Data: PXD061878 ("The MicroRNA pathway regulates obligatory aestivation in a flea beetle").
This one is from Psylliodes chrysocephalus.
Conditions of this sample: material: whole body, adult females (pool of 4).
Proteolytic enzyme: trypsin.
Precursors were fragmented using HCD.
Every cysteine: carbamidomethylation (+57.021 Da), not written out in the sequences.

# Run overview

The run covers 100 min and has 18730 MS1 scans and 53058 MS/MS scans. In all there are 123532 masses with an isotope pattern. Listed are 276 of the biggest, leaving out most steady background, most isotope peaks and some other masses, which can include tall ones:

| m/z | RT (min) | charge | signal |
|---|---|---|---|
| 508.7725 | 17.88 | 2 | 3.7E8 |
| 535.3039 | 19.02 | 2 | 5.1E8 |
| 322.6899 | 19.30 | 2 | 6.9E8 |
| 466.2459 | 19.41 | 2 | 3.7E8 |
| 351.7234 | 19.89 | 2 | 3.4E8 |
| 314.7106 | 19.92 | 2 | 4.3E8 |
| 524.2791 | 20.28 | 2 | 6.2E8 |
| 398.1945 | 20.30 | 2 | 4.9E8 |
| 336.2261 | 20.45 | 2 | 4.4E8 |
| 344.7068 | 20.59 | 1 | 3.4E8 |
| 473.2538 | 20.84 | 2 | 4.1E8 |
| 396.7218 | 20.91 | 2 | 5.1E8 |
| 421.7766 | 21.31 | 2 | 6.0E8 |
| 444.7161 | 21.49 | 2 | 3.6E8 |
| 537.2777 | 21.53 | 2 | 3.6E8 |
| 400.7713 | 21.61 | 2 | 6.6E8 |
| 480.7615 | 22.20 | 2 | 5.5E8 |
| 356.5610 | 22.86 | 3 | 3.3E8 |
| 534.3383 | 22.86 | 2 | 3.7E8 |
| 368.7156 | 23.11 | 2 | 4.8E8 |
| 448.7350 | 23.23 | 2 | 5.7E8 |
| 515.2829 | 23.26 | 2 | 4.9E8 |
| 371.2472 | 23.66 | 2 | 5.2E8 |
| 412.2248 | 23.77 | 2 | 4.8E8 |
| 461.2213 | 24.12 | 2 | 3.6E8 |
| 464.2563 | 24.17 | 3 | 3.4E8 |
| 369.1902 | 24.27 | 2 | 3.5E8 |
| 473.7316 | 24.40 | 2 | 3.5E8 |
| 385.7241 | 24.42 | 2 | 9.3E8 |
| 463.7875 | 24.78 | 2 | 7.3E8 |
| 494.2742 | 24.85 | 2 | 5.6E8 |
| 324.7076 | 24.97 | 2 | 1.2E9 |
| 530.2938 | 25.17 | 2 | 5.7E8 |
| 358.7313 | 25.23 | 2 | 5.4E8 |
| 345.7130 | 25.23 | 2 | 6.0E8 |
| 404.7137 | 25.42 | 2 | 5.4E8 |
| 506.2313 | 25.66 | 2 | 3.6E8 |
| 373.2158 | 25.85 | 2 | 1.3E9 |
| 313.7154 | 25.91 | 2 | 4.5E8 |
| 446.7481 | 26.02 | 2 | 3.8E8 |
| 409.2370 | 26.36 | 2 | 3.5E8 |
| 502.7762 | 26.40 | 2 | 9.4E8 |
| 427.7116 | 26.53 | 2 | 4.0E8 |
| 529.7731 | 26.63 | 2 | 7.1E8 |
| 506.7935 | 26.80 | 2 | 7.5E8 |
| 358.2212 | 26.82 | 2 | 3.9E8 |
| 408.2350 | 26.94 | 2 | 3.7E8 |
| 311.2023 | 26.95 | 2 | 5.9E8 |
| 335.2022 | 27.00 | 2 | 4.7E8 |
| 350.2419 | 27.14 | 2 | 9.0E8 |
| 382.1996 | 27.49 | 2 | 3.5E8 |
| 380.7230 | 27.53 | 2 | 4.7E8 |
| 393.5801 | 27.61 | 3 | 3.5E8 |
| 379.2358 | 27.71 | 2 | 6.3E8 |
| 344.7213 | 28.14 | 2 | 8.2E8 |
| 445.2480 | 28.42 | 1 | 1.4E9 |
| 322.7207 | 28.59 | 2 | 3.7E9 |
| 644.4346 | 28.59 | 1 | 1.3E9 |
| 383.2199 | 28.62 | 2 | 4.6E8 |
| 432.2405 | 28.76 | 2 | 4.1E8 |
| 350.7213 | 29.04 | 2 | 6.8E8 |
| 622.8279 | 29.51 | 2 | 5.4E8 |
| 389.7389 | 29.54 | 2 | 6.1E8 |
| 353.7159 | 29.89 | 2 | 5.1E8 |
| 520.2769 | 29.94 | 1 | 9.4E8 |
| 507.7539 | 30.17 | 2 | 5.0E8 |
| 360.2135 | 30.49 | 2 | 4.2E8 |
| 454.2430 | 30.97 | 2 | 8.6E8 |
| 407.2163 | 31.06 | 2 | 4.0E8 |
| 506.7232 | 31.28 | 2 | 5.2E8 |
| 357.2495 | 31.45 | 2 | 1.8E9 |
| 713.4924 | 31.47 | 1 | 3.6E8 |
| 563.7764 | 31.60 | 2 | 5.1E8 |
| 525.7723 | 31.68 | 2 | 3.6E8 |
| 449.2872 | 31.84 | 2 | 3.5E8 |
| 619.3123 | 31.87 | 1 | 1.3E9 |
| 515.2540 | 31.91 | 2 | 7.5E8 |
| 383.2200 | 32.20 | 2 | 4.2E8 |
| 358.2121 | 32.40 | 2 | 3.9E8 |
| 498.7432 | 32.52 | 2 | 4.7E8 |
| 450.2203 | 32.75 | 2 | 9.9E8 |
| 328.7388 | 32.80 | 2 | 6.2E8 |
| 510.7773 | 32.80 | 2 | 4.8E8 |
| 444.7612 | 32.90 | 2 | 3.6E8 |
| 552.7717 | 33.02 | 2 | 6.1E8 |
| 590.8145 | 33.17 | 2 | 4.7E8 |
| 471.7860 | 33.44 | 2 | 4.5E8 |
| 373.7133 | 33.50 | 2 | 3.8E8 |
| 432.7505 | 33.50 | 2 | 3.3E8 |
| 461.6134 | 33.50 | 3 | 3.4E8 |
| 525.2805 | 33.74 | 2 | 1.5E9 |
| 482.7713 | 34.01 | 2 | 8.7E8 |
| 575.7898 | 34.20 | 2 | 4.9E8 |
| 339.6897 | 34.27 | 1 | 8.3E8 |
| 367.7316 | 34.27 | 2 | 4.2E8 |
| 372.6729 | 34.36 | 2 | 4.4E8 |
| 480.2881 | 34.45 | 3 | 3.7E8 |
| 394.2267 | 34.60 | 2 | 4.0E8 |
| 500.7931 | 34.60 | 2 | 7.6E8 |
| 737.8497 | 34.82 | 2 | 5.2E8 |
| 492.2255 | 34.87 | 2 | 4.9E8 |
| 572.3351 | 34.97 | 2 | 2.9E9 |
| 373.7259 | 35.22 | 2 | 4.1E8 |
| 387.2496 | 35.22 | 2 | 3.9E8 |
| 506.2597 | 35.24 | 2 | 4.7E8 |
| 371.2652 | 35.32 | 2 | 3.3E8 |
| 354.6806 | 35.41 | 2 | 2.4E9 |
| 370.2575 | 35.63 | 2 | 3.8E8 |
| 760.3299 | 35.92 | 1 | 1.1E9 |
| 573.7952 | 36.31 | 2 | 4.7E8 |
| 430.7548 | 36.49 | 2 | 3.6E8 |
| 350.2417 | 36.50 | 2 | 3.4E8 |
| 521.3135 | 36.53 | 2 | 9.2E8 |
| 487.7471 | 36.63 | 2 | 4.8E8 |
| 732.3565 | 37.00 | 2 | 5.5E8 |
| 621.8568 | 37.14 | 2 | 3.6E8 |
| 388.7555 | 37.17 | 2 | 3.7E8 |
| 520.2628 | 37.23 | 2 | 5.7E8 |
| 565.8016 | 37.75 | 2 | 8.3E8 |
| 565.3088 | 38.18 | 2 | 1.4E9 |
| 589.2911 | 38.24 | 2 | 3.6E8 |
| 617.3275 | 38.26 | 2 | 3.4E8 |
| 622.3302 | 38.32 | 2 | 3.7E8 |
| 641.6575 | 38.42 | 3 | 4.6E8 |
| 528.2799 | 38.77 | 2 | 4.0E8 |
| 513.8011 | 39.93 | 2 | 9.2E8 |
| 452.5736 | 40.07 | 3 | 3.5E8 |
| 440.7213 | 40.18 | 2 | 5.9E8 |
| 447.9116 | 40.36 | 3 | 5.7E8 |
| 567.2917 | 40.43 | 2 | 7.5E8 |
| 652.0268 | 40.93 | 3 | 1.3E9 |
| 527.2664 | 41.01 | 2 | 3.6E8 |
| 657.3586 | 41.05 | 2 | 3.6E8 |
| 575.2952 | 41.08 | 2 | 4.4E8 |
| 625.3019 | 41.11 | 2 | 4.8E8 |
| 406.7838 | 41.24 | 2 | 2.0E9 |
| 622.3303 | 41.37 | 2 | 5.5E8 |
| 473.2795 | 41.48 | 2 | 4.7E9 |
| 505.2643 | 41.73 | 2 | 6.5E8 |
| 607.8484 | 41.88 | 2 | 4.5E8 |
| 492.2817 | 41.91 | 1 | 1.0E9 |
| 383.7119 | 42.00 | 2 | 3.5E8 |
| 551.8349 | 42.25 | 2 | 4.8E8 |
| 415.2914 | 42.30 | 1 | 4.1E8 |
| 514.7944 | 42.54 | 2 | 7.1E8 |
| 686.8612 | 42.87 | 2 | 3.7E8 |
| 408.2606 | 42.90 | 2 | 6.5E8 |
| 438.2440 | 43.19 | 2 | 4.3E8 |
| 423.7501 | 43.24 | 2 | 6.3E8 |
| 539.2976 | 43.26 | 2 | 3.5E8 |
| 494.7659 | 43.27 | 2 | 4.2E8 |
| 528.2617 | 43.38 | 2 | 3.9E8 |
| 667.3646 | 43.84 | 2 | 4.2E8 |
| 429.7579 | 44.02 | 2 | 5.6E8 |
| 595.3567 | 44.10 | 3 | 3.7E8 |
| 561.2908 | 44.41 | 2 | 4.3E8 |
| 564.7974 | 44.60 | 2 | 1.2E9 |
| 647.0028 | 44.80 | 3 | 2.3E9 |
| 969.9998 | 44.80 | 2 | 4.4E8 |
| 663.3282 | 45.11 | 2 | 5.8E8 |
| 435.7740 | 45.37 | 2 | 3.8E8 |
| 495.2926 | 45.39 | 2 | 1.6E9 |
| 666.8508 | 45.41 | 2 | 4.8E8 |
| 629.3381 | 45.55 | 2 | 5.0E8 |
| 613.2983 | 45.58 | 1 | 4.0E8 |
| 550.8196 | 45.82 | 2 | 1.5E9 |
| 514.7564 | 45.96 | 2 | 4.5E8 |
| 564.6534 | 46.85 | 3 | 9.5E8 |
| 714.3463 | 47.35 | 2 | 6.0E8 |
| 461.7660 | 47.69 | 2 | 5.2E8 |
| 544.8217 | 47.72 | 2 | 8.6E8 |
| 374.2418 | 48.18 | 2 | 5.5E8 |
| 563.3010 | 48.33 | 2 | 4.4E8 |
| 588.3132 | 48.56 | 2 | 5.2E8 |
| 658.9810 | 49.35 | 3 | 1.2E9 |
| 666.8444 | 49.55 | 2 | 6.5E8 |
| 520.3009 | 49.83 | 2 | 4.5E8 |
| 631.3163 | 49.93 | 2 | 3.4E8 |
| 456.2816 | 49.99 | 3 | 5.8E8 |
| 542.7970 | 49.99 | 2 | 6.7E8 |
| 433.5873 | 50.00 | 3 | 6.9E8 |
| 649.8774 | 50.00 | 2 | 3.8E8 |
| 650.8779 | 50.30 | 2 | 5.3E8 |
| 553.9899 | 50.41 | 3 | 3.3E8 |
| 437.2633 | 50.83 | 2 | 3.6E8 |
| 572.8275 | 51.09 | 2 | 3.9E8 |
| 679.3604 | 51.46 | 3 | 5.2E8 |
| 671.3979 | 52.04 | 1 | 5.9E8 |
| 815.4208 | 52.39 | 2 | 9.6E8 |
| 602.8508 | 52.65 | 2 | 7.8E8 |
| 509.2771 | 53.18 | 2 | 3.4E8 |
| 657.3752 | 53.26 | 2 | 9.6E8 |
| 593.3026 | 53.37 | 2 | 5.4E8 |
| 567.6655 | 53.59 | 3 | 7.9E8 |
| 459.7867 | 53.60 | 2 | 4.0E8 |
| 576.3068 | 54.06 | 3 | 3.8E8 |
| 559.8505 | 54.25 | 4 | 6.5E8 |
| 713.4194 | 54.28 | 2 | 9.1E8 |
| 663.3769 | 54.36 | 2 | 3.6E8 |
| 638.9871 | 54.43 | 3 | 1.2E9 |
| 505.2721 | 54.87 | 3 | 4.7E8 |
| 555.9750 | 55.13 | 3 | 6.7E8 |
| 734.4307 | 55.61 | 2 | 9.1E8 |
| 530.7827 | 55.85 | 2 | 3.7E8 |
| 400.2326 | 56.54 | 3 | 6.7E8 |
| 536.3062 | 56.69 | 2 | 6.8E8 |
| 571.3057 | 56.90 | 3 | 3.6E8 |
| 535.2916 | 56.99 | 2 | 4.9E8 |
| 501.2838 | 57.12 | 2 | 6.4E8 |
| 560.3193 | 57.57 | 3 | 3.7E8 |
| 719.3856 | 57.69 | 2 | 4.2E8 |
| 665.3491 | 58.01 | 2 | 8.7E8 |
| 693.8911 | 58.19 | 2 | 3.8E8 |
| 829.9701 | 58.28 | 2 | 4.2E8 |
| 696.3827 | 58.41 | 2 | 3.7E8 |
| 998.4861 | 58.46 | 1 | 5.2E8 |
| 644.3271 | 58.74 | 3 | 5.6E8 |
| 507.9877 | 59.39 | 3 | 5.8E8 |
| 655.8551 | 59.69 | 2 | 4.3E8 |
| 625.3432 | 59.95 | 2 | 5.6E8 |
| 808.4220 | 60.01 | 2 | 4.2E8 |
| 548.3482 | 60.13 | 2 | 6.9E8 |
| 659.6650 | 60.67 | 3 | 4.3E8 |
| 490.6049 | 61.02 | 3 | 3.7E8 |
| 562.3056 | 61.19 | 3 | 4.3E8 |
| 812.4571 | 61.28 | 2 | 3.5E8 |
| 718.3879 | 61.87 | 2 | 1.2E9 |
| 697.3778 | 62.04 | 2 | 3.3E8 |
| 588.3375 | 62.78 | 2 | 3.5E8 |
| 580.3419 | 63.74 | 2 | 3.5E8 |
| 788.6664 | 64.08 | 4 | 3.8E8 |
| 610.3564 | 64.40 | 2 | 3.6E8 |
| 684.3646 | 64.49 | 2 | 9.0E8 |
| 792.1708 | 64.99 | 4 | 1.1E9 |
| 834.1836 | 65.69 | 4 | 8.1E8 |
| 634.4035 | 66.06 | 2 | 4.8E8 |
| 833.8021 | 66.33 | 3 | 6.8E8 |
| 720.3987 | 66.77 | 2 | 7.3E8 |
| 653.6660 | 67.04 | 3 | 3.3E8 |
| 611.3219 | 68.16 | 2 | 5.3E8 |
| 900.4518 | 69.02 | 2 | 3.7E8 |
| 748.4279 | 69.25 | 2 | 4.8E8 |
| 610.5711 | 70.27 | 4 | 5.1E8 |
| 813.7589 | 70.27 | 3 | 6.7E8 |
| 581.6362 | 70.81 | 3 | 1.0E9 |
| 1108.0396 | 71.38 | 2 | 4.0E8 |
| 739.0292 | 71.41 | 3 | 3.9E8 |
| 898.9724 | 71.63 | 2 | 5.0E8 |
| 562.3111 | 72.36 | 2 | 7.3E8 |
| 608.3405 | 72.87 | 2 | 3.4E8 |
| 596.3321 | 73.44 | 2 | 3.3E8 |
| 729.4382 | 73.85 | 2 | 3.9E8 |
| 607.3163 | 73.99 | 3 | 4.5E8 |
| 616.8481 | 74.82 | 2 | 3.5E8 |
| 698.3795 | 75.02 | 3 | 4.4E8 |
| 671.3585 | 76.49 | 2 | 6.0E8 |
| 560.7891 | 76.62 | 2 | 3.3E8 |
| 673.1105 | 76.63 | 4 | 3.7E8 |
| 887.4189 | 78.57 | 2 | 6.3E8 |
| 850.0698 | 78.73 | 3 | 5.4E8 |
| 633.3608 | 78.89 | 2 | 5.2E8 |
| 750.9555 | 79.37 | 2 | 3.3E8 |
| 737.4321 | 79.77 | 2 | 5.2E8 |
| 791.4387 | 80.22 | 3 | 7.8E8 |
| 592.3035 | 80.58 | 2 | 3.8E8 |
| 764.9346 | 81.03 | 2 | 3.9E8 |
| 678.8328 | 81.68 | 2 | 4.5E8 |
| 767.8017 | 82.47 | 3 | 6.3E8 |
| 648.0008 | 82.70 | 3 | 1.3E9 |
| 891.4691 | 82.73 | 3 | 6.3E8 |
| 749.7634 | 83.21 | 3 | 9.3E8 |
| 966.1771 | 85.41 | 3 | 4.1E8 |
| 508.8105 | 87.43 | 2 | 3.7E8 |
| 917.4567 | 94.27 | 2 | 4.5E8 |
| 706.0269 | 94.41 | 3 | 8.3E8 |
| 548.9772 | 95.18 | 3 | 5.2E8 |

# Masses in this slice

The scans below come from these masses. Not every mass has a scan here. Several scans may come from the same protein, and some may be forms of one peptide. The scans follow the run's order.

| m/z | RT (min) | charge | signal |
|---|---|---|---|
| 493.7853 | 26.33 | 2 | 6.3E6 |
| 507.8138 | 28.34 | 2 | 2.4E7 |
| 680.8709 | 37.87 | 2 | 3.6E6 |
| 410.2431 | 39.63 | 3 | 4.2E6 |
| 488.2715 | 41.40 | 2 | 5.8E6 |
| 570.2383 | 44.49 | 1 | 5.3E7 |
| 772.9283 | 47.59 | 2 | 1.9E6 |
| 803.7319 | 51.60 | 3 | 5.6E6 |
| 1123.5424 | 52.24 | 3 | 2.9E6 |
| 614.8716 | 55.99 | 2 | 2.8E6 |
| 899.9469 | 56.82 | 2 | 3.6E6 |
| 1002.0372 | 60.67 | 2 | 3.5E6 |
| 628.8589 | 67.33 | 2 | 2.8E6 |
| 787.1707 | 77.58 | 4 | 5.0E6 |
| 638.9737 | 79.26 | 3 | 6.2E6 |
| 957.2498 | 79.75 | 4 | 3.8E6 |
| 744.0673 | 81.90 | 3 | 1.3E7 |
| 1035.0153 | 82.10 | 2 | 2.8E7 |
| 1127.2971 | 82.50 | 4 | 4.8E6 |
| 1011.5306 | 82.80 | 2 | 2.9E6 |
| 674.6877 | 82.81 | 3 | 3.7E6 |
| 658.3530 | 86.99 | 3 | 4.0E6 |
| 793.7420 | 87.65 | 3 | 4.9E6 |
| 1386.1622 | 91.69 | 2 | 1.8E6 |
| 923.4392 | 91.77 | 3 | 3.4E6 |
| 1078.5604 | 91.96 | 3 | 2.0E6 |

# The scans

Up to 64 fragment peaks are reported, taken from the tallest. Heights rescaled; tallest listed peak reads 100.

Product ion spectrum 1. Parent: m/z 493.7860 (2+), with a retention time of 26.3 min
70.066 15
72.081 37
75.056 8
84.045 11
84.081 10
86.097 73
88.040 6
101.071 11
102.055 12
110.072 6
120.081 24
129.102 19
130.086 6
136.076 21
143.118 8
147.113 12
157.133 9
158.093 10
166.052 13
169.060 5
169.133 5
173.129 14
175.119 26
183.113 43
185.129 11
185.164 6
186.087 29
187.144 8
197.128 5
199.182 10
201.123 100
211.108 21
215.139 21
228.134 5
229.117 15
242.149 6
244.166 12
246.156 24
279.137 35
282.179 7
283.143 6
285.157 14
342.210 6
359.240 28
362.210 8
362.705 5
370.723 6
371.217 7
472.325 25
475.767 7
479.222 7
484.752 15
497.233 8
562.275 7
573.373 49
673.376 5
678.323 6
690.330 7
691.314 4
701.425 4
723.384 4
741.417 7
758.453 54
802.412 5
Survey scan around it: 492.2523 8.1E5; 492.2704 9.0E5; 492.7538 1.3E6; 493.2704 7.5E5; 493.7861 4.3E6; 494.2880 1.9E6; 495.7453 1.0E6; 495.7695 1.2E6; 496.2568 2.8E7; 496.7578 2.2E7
Peak annotations:
72.081: imm(V)
84.045: imm(E-18)
86.097: imm(L/I)
101.071: imm(Q)
102.055: a1
157.133: int(LA-28)
158.093: y1-17
175.119: y1
185.129: int(LA)
186.087: int(GQ)
187.144: int(TL-28)
197.128: int(TL-18)
201.123: a2
211.108: b2-18
215.139: int(TL)
229.117: b2
246.156: y2
285.157: int(VGQ)
342.210: y3-17
359.240: y3
370.723: y7-18^2+
371.217: y7-17^2+
472.325: y4
497.233: b5-18
573.373: y5
701.425: y6
741.417: b7
758.453: y7
Proposed sequence: EVGQTLLAR (near certain, 98%)
Protein: KASH domain-containing protein (PSYICH_LOCUS12718, A0A9P0D983)

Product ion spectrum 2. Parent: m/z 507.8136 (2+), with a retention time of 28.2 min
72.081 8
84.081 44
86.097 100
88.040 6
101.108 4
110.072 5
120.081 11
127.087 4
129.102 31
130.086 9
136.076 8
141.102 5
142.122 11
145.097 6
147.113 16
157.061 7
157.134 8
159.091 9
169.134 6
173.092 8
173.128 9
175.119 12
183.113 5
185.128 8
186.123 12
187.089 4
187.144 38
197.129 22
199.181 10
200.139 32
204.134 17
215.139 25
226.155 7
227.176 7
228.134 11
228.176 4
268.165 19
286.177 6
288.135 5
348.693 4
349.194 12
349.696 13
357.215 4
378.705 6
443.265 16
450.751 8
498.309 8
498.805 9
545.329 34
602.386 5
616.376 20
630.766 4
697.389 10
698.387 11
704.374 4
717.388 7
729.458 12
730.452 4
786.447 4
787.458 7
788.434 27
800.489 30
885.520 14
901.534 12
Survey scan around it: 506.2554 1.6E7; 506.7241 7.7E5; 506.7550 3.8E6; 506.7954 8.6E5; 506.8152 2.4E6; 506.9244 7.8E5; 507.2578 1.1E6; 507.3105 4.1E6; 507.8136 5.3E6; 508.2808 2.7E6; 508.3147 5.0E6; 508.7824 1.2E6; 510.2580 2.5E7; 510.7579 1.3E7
Peak annotations:
84.081: imm(K-17)
86.097: imm(L/I)
88.040: imm(D)
101.108: imm(K)
129.102: y1-18
130.086: y1-17
147.113: y1
187.144: a2
197.129: b2-18
215.139: b2
268.165: b3-18
286.177: b3
498.805: precursor-18^2+
616.376: y5
729.458: y6
800.489: y7
901.534: y8
Proposed sequence: ITALQDLLK (very likely, 90%)
Protein: KASH domain-containing protein (PSYICH_LOCUS12718, A0A9P0D983)

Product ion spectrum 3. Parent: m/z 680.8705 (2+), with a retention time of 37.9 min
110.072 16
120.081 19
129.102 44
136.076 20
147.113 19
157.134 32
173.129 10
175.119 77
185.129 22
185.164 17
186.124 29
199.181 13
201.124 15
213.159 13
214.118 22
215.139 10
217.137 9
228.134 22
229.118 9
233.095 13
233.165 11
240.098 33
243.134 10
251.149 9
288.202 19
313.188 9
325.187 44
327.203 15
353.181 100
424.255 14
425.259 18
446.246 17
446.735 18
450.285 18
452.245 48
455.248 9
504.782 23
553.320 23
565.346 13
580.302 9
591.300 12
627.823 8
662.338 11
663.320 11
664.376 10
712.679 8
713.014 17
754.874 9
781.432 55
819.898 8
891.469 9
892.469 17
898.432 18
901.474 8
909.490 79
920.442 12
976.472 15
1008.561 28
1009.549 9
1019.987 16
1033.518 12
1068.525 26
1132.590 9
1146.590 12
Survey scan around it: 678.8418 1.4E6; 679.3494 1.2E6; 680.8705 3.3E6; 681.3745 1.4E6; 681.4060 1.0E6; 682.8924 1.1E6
Peak annotations:
110.072: imm(H)
175.119: y1
185.164: int(IV-28)
201.124: int(VE-28)
213.159: int(IV)
228.134: int(VQ)
229.118: int(VE)
240.098: b2
251.149: int(HL)
288.202: y2
325.187: a3
327.203: int(VQV)
353.181: b3
424.255: a4
425.259: y3
446.246: y7-18^2+
446.735: y7-17^2+
452.245: b4
455.248: y7^2+
504.782: y8^2+
553.320: y4
580.302: b5
781.432: y6
891.469: y7-18
892.469: y7-17
909.490: y7
1008.561: y8
Proposed sequence: (-17.03)-QQIVQVEQHLR (near certain, 99%)
Protein: KASH domain-containing protein (PSYICH_LOCUS12718, A0A9P0D983)

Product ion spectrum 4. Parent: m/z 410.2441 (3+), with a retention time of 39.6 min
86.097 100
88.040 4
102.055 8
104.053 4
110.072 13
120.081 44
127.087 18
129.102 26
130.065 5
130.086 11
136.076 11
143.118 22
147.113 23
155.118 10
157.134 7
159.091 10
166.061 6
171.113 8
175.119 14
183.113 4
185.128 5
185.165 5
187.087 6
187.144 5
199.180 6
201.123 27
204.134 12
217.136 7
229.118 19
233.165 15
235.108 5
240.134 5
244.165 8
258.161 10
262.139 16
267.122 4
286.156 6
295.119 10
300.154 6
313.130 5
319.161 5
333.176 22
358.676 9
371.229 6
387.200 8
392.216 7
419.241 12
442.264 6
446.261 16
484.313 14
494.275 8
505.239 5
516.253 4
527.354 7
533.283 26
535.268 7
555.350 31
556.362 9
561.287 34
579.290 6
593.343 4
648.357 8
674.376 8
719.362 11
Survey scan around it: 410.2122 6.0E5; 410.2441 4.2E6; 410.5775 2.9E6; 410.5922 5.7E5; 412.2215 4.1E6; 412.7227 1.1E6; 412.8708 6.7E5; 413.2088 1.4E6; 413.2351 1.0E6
Peak annotations:
86.097: imm(L/I)
88.040: imm(D)
102.055: imm(E)
129.102: y1-18
130.086: y1-17
147.113: y1
262.139: y2
300.154: int(AID)
333.176: y3
371.229: b3
446.261: y4
484.313: b4
494.275: y9^2+
527.354: a5
555.350: b5
561.287: y5
674.376: y6
Proposed sequence: KLEIAIDLADK (near certain, 99%)
Protein: KASH domain-containing protein (PSYICH_LOCUS12718, A0A9P0D983)

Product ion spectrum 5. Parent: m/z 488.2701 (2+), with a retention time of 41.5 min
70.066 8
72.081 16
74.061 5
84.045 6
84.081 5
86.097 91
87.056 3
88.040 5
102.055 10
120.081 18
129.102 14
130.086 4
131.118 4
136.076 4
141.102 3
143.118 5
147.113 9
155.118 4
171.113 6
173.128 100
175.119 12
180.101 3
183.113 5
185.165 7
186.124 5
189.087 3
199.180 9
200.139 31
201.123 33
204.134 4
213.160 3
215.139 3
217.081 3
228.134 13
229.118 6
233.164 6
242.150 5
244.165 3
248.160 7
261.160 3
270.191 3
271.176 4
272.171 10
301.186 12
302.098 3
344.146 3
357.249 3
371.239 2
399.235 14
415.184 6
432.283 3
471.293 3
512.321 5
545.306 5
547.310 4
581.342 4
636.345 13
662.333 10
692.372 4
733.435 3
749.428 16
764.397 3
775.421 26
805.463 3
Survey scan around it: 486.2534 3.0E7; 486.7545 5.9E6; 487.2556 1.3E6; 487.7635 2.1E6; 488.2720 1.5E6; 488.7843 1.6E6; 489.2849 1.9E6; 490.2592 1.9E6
Peak annotations:
74.061: imm(T)
84.081: imm(K-17)
86.097: imm(L/I)
88.040: imm(D)
129.102: y1-18
130.086: y1-17
147.113: y1
173.128: a2
183.113: b2-18
201.123: b2
215.139: int(LT)
229.118: int(LD)
248.160: y2
302.098: int(DDA)
344.146: int(LDD)
415.184: int(LDDA)
432.283: y4
547.310: y5
662.333: y6
775.421: y7
Proposed sequence: SILDDALTK (near certain, 99%)
Protein: KASH domain-containing protein (PSYICH_LOCUS12718, A0A9P0D983)

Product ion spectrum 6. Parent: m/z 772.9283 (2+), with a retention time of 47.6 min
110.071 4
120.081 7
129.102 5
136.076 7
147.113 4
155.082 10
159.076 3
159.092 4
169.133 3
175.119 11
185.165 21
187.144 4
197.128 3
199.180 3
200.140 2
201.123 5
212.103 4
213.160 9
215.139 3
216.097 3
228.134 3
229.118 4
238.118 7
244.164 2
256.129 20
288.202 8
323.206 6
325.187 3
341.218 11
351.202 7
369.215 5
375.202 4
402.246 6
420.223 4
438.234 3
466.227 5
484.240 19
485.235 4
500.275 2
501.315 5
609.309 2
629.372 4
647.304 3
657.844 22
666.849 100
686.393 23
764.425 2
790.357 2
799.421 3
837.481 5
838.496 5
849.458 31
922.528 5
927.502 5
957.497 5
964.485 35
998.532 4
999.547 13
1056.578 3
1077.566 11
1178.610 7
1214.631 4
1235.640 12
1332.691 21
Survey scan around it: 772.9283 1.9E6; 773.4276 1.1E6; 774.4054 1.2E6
Peak annotations:
136.076: imm(Y)
155.082: int(PG)
159.076: int(GT)
175.119: y1
185.165: a2
187.144: int(TI-28)
197.128: int(TI-18)
200.140: int(QV-28)
201.123: int(ID-28)
213.160: b2
215.139: int(TI)
228.134: int(QV)
229.118: int(ID)
238.118: int(PGT-18)
256.129: int(PGT)
288.202: y2
369.215: int(IPGT)
402.246: y3
484.240: int(PGTID)
501.315: y4
629.372: y5
647.304: int(PGTIDY)
657.844: y12-18^2+
666.849: y12^2+
686.393: y6
849.458: y7
964.485: y8
1077.566: y9
1178.610: y10
1235.640: y11
1332.691: y12
Proposed sequence: VIPGTIDYGQVNIR (near certain, 99%)
Protein: KASH domain-containing protein (PSYICH_LOCUS12718, A0A9P0D983)

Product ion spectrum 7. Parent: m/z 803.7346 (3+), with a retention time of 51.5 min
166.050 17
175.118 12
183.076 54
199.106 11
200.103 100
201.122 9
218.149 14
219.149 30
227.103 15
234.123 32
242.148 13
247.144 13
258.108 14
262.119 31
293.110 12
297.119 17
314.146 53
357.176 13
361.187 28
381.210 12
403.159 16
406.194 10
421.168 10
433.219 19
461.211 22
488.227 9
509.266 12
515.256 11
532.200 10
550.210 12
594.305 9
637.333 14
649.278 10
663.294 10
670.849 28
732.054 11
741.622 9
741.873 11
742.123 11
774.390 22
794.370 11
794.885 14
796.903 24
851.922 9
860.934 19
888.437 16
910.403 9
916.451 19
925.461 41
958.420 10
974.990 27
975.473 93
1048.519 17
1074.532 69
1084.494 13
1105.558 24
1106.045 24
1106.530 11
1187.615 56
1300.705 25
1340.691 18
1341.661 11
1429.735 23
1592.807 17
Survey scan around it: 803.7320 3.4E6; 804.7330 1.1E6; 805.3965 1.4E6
Peak annotations:
183.076: b2-17
200.103: b2
201.122: y2-17
218.149: y2
219.149: int(FV-28)
234.123: int(NF-28)
247.144: int(FV)
258.108: int(EQ)
262.119: int(NF)
293.110: int(YE)
297.119: b3-17
314.146: b3
357.176: int(VEQ)
361.187: int(NFV)
381.210: y3
403.159: int(EQY-18)
406.194: int(YEI)
421.168: int(EQY)
433.219: a4
461.211: b4
488.227: y8^2+
509.266: y4
550.210: int(EQYE)
594.305: y10^2+
637.333: y5
774.390: y6
796.903: y13^2+
851.922: y14-18^2+
860.934: y14^2+
888.437: y7
916.451: y15-18^2+
925.461: y15^2+
958.420: y8-17
974.990: y16^2+
975.473: y8
1048.519: y17^2+
1074.532: y9
1105.558: y18^2+
1187.615: y10
1300.705: y11
1429.735: y12
1592.807: y13
Proposed sequence: AQNFVEQYEIIVSNHQQYAK (near certain, 99%)
Protein: KASH domain-containing protein (PSYICH_LOCUS12718, A0A9P0D983)

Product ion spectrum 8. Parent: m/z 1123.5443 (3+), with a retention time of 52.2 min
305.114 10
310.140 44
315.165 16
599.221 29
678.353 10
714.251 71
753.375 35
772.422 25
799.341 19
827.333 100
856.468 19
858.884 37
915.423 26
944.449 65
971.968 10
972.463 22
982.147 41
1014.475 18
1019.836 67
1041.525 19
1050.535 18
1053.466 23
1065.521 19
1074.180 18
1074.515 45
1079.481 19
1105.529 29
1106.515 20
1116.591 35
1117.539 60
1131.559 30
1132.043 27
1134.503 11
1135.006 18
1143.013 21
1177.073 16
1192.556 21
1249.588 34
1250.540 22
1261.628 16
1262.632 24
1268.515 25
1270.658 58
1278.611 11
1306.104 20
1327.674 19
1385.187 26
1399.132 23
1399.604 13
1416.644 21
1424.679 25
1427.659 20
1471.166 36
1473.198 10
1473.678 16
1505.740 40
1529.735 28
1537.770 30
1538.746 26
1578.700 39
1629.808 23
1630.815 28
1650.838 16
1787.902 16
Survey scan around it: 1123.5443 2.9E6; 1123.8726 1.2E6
Peak annotations:
678.353: y6
753.375: y13^2+
1014.475: y17^2+
1041.525: y9
1117.539: precursor-18^3+
1134.503: y19-17^2+
1135.006: y19-17^2+ 13C
1143.013: y19^2+
1192.556: y20^2+
1249.588: y21^2+
1261.628: y11-18
1262.632: y11-17
1306.104: y22^2+
1399.132: y24^2+
1416.644: b27-17^2+
1427.659: y25^2+
1471.166: y26^2+
1473.678: b28^2+
1505.740: y13
1578.700: y29^2+
Proposed sequence: VISGASGGEINVQEYETEPETHYTVTGPTFR (very likely, 90%)
Protein: KASH domain-containing protein (PSYICH_LOCUS12718, A0A9P0D983)

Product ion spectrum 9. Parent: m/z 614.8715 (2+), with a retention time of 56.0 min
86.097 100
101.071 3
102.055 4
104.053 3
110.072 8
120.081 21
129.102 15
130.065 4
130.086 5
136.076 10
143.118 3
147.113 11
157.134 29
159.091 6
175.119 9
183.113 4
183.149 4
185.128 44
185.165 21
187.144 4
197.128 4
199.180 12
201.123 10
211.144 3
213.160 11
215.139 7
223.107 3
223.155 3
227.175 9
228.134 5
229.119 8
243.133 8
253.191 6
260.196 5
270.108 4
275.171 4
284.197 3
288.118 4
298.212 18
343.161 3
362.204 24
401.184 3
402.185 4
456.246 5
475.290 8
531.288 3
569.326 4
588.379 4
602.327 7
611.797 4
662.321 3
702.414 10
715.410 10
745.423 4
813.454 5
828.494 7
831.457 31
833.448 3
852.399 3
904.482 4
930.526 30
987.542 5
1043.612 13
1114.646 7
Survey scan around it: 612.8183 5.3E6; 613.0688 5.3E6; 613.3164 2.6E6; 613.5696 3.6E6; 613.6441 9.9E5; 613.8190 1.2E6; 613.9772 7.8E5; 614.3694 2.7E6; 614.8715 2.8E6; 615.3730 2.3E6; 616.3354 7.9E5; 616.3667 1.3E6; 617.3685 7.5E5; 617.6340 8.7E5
Peak annotations:
86.097: imm(L/I)
101.071: imm(Q)
102.055: imm(E)
129.102: y1-18
130.086: y1-17
147.113: y1
157.134: a2
183.113: int(LS-18)
185.128: b2
185.165: int(IV-28)
199.180: int(LL-28)
201.123: int(LS)
213.160: int(IV)
227.175: int(LL)
228.134: int(NL)
229.119: int(VE)
275.171: y2
284.197: int(AIV)
298.212: b3
343.161: int(VEN)
362.204: y3
456.246: int(IVEN)
475.290: y4
702.414: y6
813.454: y7-18
831.457: y7
930.526: y8
1043.612: y9
1114.646: y10
Proposed sequence: LAIVENLLSQK selected as M+1 (near certain, 99%)
Protein: KASH domain-containing protein (PSYICH_LOCUS12718, A0A9P0D983)

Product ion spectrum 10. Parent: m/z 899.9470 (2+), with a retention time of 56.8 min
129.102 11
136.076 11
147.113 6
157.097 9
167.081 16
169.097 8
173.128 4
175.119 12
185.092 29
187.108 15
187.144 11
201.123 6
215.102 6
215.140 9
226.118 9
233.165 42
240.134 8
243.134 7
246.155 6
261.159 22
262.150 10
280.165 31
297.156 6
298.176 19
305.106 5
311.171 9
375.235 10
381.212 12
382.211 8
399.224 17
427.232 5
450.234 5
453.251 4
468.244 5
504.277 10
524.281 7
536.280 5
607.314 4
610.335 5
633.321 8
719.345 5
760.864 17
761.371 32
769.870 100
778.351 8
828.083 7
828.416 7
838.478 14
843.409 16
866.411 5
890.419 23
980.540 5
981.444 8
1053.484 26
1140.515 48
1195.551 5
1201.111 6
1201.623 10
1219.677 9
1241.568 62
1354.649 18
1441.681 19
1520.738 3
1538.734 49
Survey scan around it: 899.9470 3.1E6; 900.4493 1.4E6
Peak annotations:
136.076: imm(Y)
157.097: int(PS-28)
167.081: int(PS-18)
173.128: int(SL-28)
175.119: y1
185.092: int(PS)
187.144: int(LT-28)
201.123: int(SL)
215.140: int(LT)
233.165: a2
243.134: int(EL)
261.159: b2
262.150: y2
280.165: int(PSL-18)
298.176: int(PSL)
375.235: y3
399.224: int(PSLT)
427.232: b4-18
504.277: y4
633.321: y5
760.864: y13-18^2+
761.371: y6
769.870: y13^2+
843.409: y14^2+
890.419: y7
1053.484: y8
1140.515: y9
1241.568: y10
1354.649: y11
1441.681: y12
1538.734: y13
Proposed sequence: IFPSLTSYEQEELSR (near certain, 99%)
Protein: KASH domain-containing protein (PSYICH_LOCUS12718, A0A9P0D983)

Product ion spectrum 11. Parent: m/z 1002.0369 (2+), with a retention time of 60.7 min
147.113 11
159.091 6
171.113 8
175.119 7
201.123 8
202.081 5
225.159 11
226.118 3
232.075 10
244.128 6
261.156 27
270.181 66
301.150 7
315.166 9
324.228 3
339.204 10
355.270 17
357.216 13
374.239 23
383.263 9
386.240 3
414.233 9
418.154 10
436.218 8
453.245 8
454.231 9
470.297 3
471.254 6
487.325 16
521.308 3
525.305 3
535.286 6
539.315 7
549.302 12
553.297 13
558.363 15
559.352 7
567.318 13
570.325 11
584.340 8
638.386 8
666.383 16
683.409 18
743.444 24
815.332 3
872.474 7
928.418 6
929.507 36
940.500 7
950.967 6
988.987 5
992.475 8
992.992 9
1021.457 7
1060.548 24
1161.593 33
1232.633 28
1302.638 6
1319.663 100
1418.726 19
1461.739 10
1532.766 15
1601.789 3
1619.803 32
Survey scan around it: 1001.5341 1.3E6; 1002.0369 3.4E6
Peak annotations:
147.113: y1
171.113: b2
201.123: int(IS)
202.081: int(SN)
244.128: y2-17
261.156: y2
270.181: b3
301.150: int(SNV)
315.166: int(ISN)
355.270: a4
357.216: y3-17
374.239: y3
383.263: b4
414.233: int(VISN)
470.297: b5
487.325: y4
558.363: y5
567.318: b6-17
584.340: b6
666.383: b7-17
683.409: b7
743.444: y7
929.507: y9
1060.548: y10
1161.593: y11
1232.633: y12
1302.638: y13-17
1319.663: y13
1418.726: y14
1532.766: y15
1601.789: y16-18
1619.803: y16
Proposed sequence: LGVISNVSATMGEGQALLNK selected as M+1 (near certain, 99%)
Protein: KASH domain-containing protein (PSYICH_LOCUS12718, A0A9P0D983)

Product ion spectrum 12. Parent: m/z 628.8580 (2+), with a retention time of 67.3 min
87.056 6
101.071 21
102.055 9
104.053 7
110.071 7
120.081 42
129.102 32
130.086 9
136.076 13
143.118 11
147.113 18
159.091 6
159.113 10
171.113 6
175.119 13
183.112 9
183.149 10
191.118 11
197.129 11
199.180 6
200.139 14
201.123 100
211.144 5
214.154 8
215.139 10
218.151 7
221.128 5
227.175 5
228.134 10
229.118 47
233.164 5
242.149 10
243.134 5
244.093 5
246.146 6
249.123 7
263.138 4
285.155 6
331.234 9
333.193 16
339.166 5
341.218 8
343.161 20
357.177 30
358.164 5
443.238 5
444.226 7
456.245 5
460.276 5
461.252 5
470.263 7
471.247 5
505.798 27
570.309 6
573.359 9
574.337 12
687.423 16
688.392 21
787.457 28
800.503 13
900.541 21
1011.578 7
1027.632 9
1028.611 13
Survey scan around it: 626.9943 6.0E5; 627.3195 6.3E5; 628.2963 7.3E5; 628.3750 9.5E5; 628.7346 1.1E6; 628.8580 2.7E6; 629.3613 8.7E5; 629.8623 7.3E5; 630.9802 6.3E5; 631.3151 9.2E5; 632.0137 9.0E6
Peak annotations:
101.071: imm(Q)
102.055: imm(E)
129.102: y1-18
130.086: y1-17
147.113: y1
200.139: y2-18
201.123: a2
214.154: int(IQ-28)
215.139: int(LE-28)
218.151: y2
229.118: b2
242.149: int(IQ)
243.134: int(LE)
331.234: y3
339.166: b3-18
341.218: int(QIV)
357.177: b3
358.164: int(DLE)
460.276: y4
470.263: b4
471.247: int(DLEL)
505.798: y9-18^2+
573.359: y5
688.392: y6
787.457: y7
900.541: y8
1011.578: y9-17
Proposed sequence: DIQIVDLELAK (near certain, 99%)
Protein: KASH domain-containing protein (PSYICH_LOCUS12718, A0A9P0D983)
Probably mixed in: VENLLLLQWK (2+, m/z 628.37): y2 333.193, b3 343.161, b4 456.245, y3 461.252, y4 574.337, y5 687.423, y6 800.503, y8 1027.632

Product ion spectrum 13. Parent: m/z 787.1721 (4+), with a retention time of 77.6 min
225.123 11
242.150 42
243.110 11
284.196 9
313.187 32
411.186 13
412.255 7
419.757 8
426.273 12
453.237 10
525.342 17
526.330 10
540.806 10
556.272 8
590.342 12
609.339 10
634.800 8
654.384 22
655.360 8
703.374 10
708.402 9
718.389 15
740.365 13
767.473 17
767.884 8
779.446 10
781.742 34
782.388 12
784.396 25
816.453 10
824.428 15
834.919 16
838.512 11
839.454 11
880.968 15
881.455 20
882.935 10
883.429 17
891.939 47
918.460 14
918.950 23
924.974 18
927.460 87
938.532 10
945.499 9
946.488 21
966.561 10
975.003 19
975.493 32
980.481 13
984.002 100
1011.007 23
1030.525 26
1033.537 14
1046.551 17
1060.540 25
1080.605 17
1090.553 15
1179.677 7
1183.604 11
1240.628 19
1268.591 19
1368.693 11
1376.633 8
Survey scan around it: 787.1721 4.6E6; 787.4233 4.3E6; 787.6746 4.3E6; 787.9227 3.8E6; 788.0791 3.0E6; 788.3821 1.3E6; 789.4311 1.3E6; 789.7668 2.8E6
Peak annotations:
225.123: b2-17
242.150: b2
243.110: int(QN)
284.196: int(ALV)
313.187: b3
412.255: int(QALV)
426.273: b4
525.342: b5
654.384: b6
703.374: y6
740.365: y13-17^2+
767.473: b7
784.396: y14^2+
816.453: y7
834.919: y15^2+
838.512: b8
882.935: y16-18^2+
883.429: y16-17^2+
891.939: y16^2+
918.460: y17-18^2+
918.950: y17-17^2+
927.460: y17^2+
945.499: y8
966.561: b9
975.003: y18-18^2+
975.493: y18-17^2+
984.002: y18^2+
1033.537: y19^2+
1046.551: y9
1080.605: b10
1090.553: y20^2+
1179.677: b11
1183.604: y10
1240.628: y11
1368.693: y12
Proposed sequence: LQALVELAQNVLANTAQQGHTEINETLAR (near certain, 99%)
Protein: KASH domain-containing protein (PSYICH_LOCUS12718, A0A9P0D983)

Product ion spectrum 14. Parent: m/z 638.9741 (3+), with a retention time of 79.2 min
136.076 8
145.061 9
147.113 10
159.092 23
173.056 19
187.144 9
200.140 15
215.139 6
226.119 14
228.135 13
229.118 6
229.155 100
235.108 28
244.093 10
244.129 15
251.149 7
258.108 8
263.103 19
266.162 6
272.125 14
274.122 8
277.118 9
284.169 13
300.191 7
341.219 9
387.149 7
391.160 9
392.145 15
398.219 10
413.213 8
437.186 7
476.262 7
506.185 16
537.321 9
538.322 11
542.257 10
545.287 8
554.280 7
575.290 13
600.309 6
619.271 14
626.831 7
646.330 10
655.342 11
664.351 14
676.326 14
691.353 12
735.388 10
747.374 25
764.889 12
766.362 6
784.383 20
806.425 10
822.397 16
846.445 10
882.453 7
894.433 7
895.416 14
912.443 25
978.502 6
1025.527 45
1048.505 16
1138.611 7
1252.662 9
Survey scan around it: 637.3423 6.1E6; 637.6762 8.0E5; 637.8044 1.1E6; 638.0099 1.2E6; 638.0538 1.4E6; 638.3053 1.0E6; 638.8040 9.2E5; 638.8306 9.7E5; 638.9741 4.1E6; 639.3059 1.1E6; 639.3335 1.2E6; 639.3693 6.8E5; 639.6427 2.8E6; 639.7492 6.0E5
Peak annotations:
145.061: a2
147.113: y1
173.056: b2
244.129: a3
266.162: y2-18
272.125: b3
284.169: y2
341.219: int(NIL)
387.149: b4
391.160: int(FEN)
392.145: int(DFE)
413.213: y3
506.185: int(DFEN)
542.257: y4
626.831: y10^2+
655.342: y5
691.353: y11^2+
764.889: y12^2+
784.383: y6
822.397: y13^2+
894.433: y7-18
895.416: y7-17
912.443: y7
1025.527: y8
1138.611: y9
1252.662: y10
Proposed sequence: DGVDFENILQELEEHK (near certain, 99%)
Protein: KASH domain-containing protein (PSYICH_LOCUS12718, A0A9P0D983)

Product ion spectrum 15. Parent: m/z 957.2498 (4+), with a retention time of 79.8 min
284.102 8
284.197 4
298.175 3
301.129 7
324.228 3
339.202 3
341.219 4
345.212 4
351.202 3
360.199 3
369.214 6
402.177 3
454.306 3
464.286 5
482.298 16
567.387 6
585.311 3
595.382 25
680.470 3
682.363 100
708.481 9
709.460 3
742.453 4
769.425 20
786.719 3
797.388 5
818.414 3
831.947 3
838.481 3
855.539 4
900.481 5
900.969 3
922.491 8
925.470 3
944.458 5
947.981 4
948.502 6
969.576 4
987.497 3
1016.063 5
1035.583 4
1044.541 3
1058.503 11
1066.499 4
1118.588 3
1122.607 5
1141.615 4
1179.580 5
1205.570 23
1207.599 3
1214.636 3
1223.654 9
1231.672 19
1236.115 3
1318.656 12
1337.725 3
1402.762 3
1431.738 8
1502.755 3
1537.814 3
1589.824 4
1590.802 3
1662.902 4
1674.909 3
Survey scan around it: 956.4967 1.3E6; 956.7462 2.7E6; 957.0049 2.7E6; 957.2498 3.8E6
Peak annotations:
284.102: b2-17
301.129: b2
345.212: y3
402.177: b3
797.388: b14-18^2+
922.491: y8
1035.583: y9
1066.499: b19-17^2+
1122.607: y10
1223.654: y11
1674.909: y15
Proposed sequence: WNTLSSTLGQLHSWTVHEAPQLLTSIDVYSITPK selected as M+3 (toss-up, 60%)
Protein: KASH domain-containing protein (PSYICH_LOCUS12718, A0A9P0D983), if the peptide is right

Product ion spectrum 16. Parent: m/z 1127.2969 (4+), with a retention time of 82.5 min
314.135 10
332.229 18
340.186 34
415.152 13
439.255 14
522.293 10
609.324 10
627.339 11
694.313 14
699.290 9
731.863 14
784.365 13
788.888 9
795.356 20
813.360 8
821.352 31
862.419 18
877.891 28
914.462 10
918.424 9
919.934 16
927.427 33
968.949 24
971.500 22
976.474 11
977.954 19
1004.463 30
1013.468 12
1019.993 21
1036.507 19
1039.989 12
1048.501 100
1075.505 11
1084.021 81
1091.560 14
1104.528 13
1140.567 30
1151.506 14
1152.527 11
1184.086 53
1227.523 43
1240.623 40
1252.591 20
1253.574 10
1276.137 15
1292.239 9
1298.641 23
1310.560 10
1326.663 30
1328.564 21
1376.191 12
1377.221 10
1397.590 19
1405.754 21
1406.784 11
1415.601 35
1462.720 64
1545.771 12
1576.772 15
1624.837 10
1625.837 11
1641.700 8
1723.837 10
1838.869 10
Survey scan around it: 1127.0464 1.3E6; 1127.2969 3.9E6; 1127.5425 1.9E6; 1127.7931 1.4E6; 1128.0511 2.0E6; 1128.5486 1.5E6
Peak annotations:
314.135: int(SPE)
332.229: y3
340.186: int(PEL)
415.152: b4
439.255: int(PELV)
694.313: y6
699.290: b13-18^2+
731.863: y13^2+
788.888: y14^2+
795.356: y7
821.352: b8
862.419: y15^2+
877.891: b16^2+
918.424: b17-18^2+
919.934: y16^2+
927.427: b17^2+
968.949: b18-18^2+
976.474: y17^2+
977.954: b18^2+
1004.463: b19-18^2+
1013.468: b19^2+
1019.993: y18^2+
1036.507: y9
1039.989: y19-17^2+
1048.501: y19^2+
1075.505: y20-17^2+
1084.021: y20^2+
1104.528: b21-18^2+
1140.567: y21^2+
1184.086: y22^2+
1227.523: b11
1240.623: y23^2+
1252.591: y11
1276.137: y24^2+
1310.560: b12-18
1326.663: y25^2+
1328.564: b12
1376.191: y26^2+
1397.590: b13-18
1415.601: b13
1462.720: y13
1545.771: y29^2+
1576.772: y14
1641.700: b15
1723.837: y15
1838.869: y16
Proposed sequence: NDANPATHCFVTSPELVTALSIAGSLDFNPLTDQLTSCDGKK selected as M+1 (very likely, 90%)

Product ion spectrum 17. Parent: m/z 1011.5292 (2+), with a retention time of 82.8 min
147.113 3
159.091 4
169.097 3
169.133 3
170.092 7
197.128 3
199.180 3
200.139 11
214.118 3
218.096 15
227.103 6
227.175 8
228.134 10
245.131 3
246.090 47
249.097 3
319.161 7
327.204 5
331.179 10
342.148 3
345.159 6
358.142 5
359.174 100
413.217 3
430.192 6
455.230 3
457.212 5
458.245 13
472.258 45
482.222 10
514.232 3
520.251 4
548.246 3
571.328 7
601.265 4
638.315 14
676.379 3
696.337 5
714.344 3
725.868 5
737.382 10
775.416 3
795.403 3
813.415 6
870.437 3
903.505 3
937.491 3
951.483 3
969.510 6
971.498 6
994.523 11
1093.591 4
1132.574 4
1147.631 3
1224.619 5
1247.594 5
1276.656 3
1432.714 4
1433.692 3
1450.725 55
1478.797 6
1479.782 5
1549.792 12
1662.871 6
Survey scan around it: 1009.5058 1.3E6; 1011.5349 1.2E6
Peak annotations:
147.113: y1
200.139: a2
228.134: b2
430.192: b4
676.379: y6
903.505: y8
1147.631: y10
1276.656: y11
1478.797: y13
Proposed sequence: NISDITTEMIQVESTVLK selected as M+1 (toss-up, 55%)
Protein: KASH domain-containing protein (PSYICH_LOCUS12718, A0A9P0D983), if the peptide is right

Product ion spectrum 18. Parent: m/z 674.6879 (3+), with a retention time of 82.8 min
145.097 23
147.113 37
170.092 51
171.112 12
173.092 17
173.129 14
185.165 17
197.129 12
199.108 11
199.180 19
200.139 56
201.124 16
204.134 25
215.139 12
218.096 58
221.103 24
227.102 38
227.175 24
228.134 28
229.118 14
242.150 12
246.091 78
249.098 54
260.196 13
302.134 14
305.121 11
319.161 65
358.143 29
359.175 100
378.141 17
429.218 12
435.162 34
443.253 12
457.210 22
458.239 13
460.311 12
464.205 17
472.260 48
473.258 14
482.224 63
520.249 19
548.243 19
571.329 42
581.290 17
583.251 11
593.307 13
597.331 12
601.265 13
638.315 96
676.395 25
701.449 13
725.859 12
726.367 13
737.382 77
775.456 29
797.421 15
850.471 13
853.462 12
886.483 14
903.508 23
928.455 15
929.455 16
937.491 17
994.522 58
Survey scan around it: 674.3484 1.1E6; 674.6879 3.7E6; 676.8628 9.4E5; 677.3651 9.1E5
Peak annotations:
147.113: y1
200.139: a2
228.134: b2
260.196: y2
443.253: y8-18^2+
460.311: y4
676.395: y6
775.456: y7
886.483: y8-17
903.508: y8
Proposed sequence: NISDITTEMIQVESTVLK selected as M+1 (very likely, 90%)
Protein: KASH domain-containing protein (PSYICH_LOCUS12718, A0A9P0D983)

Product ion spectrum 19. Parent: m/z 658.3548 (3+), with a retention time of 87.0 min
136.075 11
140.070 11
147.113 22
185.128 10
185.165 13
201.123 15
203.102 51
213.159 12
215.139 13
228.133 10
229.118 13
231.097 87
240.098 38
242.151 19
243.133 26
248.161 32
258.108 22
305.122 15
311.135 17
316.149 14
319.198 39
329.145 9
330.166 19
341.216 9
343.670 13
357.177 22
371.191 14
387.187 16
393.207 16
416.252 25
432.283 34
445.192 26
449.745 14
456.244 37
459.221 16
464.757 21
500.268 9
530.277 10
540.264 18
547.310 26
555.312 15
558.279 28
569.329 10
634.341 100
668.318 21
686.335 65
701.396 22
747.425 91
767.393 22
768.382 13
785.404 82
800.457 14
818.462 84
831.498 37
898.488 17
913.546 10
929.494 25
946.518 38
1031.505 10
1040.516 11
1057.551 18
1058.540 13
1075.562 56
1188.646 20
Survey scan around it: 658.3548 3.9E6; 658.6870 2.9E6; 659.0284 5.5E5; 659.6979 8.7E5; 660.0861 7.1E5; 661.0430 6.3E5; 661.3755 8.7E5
Peak annotations:
147.113: y1
185.128: int(AL)
185.165: int(VI-28)
201.123: int(LS)
203.102: a2
213.159: int(VI)
215.139: int(IE-28)
228.133: int(QV)
229.118: int(EV)
231.097: b2
240.098: int(EQ-18)
242.151: int(LQ)
243.133: int(IE)
248.161: y2
258.108: int(EQ)
311.135: int(EQA-18)
316.149: int(LSD)
319.198: y3
329.145: int(EQA)
330.166: b3
341.216: int(LQV)
357.177: int(DLQ)
371.191: int(IEQ)
387.187: int(ALSD)
432.283: y4
445.192: b4
456.244: int(VDLQ)
464.757: y9-18^2+
530.277: y5-17
540.264: b5-18
547.310: y5
558.279: b5
634.341: y6
686.335: b6
747.425: y7
767.393: b7-18
768.382: b7-17
785.404: b7
800.457: y8-18
818.462: y8
898.488: b8
929.494: y9-17
946.518: y9
1057.551: y10-18
1058.540: y10-17
1075.562: y10
1188.646: y11
Proposed sequence: TEVDLQVIEQALSDIATK (near certain, 99%)
Protein: KASH domain-containing protein (PSYICH_LOCUS12718, A0A9P0D983)

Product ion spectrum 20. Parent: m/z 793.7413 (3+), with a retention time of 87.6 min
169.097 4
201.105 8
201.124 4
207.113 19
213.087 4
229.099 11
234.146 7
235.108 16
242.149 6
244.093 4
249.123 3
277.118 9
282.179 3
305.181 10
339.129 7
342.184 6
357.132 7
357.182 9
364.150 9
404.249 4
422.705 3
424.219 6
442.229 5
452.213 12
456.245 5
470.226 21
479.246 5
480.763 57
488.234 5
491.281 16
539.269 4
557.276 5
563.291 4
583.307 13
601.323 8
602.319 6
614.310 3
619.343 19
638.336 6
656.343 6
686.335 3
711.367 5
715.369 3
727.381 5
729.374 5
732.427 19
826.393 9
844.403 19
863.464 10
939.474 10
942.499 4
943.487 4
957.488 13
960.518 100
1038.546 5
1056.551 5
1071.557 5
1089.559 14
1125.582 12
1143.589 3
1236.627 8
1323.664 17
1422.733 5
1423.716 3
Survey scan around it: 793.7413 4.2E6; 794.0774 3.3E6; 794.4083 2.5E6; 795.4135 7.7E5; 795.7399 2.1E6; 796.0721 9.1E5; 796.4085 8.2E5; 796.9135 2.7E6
Peak annotations:
201.105: int(PM-28)
201.124: int(SI)
207.113: int(SF-28)
213.087: b2-18
229.099: int(PM)
234.146: y2
235.108: int(SF)
242.149: int(LQ)
244.093: int(QD)
249.123: int(FE-28)
277.118: int(FE)
305.181: y3
342.184: int(PMI)
364.150: int(SFE)
404.249: y4
456.245: int(QDIV)
470.226: b5-18
480.763: y9^2+
488.234: b5
491.281: y5
557.276: int(PMIQS)
583.307: b6-18
601.323: b6
602.319: y6-17
619.343: y6
656.343: int(PMIQSV)
711.367: b7-18
729.374: b7
732.427: y7
826.393: b8-18
844.403: b8
863.464: y8
939.474: b9-18
942.499: y9-18
943.487: y9-17
957.488: b9
960.518: y9
1038.546: b10-18
1056.551: b10
1071.557: y10-18
1089.559: y10
1125.582: y21^2+
1143.589: b11
1236.627: y11
1323.664: y12
1422.733: y13
Proposed sequence: ETGSILQDIVSFEPMIQSVASK (near certain, 99%)
Protein: KASH domain-containing protein (PSYICH_LOCUS12718, A0A9P0D983)

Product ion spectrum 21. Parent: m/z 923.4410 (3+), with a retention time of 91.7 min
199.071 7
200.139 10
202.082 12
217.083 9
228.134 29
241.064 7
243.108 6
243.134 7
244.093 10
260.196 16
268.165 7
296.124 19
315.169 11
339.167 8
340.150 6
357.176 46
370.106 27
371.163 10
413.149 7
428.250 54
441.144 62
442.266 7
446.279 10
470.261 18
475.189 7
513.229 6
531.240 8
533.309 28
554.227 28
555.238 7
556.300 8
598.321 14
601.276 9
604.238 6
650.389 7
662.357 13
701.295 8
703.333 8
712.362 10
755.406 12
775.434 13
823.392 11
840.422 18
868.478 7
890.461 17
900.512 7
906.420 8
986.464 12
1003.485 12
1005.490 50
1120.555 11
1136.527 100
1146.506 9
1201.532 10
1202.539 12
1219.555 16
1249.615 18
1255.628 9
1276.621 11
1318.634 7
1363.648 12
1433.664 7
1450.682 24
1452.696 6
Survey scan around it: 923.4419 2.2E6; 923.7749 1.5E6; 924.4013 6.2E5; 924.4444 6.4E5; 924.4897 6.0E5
Peak annotations:
199.071: int(SE-18)
200.139: a2
202.082: int(SN)
217.083: int(SE)
228.134: b2
243.108: int(QN)
243.134: int(EI)
244.093: int(NE)
260.196: y2
315.169: int(SNI)
339.167: b3-18
340.150: b3-17
357.176: b3
442.266: a4
446.279: y3
470.261: b4
475.189: int(IMDD)
533.309: y4
598.321: b5
662.357: y5
712.362: b6
775.434: y6
823.392: b7-17
840.422: b7
890.461: y7
986.464: b8-17
1003.485: b8
1005.490: y8
1136.527: y9
1202.539: b10-17
1219.555: b10
1249.615: y10
1318.634: b11
1363.648: y11
1433.664: y12-17
1450.682: y12
Proposed sequence: LNEIQNQYSEVSNIMDDLESWLK (near certain, 99%)
Protein: KASH domain-containing protein (PSYICH_LOCUS12718, A0A9P0D983)

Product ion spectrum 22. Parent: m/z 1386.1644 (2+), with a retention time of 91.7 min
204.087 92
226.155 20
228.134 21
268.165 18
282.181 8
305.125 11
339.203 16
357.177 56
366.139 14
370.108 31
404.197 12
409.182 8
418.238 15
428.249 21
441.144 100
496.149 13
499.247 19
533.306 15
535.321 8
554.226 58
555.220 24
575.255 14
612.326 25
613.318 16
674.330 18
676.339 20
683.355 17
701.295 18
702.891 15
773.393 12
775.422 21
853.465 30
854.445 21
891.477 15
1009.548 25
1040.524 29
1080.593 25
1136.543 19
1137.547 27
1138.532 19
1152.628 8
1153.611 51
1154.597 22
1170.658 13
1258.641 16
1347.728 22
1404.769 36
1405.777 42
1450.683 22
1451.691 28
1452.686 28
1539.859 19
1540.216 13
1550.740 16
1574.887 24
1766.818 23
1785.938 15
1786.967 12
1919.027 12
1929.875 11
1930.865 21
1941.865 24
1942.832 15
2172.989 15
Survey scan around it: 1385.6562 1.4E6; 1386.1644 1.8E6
Peak annotations:
228.134: b2
357.177: b3
533.306: y4
775.422: y6
1136.543: y9
1137.547: y9 13C
1451.691: y12
1452.686: y12 13C
1550.740: y13
1766.818: y15
1929.875: y16
1930.865: y16 13C
Proposed sequence: LNEIQNQYSEVSN(+0.98)IMDDLESWLK selected as M+2 (likely, 65%)
Protein: KASH domain-containing protein (PSYICH_LOCUS12718, A0A9P0D983), if the peptide is right

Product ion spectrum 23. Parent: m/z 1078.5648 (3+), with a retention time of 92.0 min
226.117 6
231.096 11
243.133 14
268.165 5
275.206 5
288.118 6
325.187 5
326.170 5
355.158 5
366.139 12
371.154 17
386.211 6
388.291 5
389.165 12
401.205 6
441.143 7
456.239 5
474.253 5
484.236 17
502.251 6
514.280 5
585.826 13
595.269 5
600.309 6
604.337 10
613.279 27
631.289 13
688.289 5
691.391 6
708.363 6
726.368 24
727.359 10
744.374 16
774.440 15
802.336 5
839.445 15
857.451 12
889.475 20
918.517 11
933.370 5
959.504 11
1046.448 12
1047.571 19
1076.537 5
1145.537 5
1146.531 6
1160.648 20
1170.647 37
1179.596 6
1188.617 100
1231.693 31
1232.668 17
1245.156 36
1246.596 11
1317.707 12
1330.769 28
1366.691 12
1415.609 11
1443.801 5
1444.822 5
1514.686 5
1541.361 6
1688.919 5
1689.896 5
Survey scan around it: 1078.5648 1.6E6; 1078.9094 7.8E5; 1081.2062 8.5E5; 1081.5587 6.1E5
Peak annotations:
226.117: int(PQ)
231.096: b2
243.133: int(IE)
275.206: y2
288.118: b3
355.158: int(PQE)
371.154: b4-18
388.291: y3
389.165: b4
474.253: a5
484.236: b5-18
502.251: b5
613.279: b6-18
631.289: b6
688.289: int(PQEGFE)
691.391: y6
726.368: b7-18
744.374: b7
839.445: b8-18
857.451: b8
918.517: y8
1047.571: y9
1160.648: y10
1179.596: y21-18^2+
1188.617: y21^2+
1231.693: y11
1245.156: y22^2+
1330.769: y12
1688.919: y15
Proposed sequence: TEGTIEILPQEGFENMIVALENITSDLKK selected as M+1 (near certain, 99%)
Protein: KASH domain-containing protein (PSYICH_LOCUS12718, A0A9P0D983)

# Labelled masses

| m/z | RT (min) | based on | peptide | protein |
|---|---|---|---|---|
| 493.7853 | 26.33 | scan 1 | EVGQTLLAR | KASH domain-containing protein (A0A9P0D983) |
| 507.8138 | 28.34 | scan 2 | ITALQDLLK | KASH domain-containing protein (A0A9P0D983) |
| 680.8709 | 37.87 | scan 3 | (-17.03)-QQIVQVEQHLR | KASH domain-containing protein (A0A9P0D983) |
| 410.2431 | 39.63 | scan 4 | KLEIAIDLADK | KASH domain-containing protein (A0A9P0D983) |
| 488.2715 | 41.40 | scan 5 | SILDDALTK | KASH domain-containing protein (A0A9P0D983) |
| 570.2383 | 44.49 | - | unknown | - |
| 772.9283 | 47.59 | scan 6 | VIPGTIDYGQVNIR | KASH domain-containing protein (A0A9P0D983) |
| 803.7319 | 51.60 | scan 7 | AQNFVEQYEIIVSNHQQYAK | KASH domain-containing protein (A0A9P0D983) |
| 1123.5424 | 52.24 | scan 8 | VISGASGGEINVQEYETEPETHYTVTGPTFR | KASH domain-containing protein (A0A9P0D983) |
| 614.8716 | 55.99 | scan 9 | LAIVENLLSQK selected as M+1 | KASH domain-containing protein (A0A9P0D983) |
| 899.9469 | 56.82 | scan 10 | IFPSLTSYEQEELSR | KASH domain-containing protein (A0A9P0D983) |
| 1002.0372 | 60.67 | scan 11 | LGVISNVSATMGEGQALLNK selected as M+1 | KASH domain-containing protein (A0A9P0D983) |
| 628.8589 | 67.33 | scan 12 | DIQIVDLELAK | KASH domain-containing protein (A0A9P0D983) |
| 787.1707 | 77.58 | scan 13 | LQALVELAQNVLANTAQQGHTEINETLAR | KASH domain-containing protein (A0A9P0D983) |
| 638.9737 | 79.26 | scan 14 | DGVDFENILQELEEHK | KASH domain-containing protein (A0A9P0D983) |
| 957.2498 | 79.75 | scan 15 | WNTLSSTLGQLHSWTVHEAPQLLTSIDVYSITPK selected as M+3 (uncertain) | KASH domain-containing protein (A0A9P0D983), if the peptide is right |
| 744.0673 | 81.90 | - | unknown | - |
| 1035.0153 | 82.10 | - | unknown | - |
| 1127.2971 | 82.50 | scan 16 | NDANPATHCFVTSPELVTALSIAGSLDFNPLTDQLTSCDGKK selected as M+1 | - |
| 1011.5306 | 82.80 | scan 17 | NISDITTEMIQVESTVLK selected as M+1 (uncertain) | KASH domain-containing protein (A0A9P0D983), if the peptide is right |
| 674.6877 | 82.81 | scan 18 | NISDITTEMIQVESTVLK selected as M+1 | KASH domain-containing protein (A0A9P0D983) |
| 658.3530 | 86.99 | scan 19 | TEVDLQVIEQALSDIATK | KASH domain-containing protein (A0A9P0D983) |
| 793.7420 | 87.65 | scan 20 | ETGSILQDIVSFEPMIQSVASK | KASH domain-containing protein (A0A9P0D983) |
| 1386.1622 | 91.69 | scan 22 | LNEIQNQYSEVSN(+0.98)IMDDLESWLK selected as M+2 (uncertain) | KASH domain-containing protein (A0A9P0D983), if the peptide is right |
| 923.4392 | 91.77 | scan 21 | LNEIQNQYSEVSNIMDDLESWLK | KASH domain-containing protein (A0A9P0D983) |
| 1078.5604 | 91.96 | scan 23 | TEGTIEILPQEGFENMIVALENITSDLKK selected as M+1 | KASH domain-containing protein (A0A9P0D983) |

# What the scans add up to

- Scans 1, 2, 3, 4, 5, 6, 7, 8, 9, 10, 11, 12, 13, 14, 18, 19, 20, 21 and 23: 19 peptides of KASH domain-containing protein (PSYICH_LOCUS12718, A0A9P0D983). These scans cover residues 1510-1518, 1709-1719, 1773-1795, 2965-2984, 3044-3057, 3247-3275, 3292-3300, 3785-3806, 3898-3908, 4517-4536, 5337-5345, 5786-5801, 5825-5839, 6079-6096, 6518-6528, 7430-7447, 12303-12313, 12697-12725 and 13160-13190 of its 17371 residues. Scans 15, 17 and 22 may belong here too.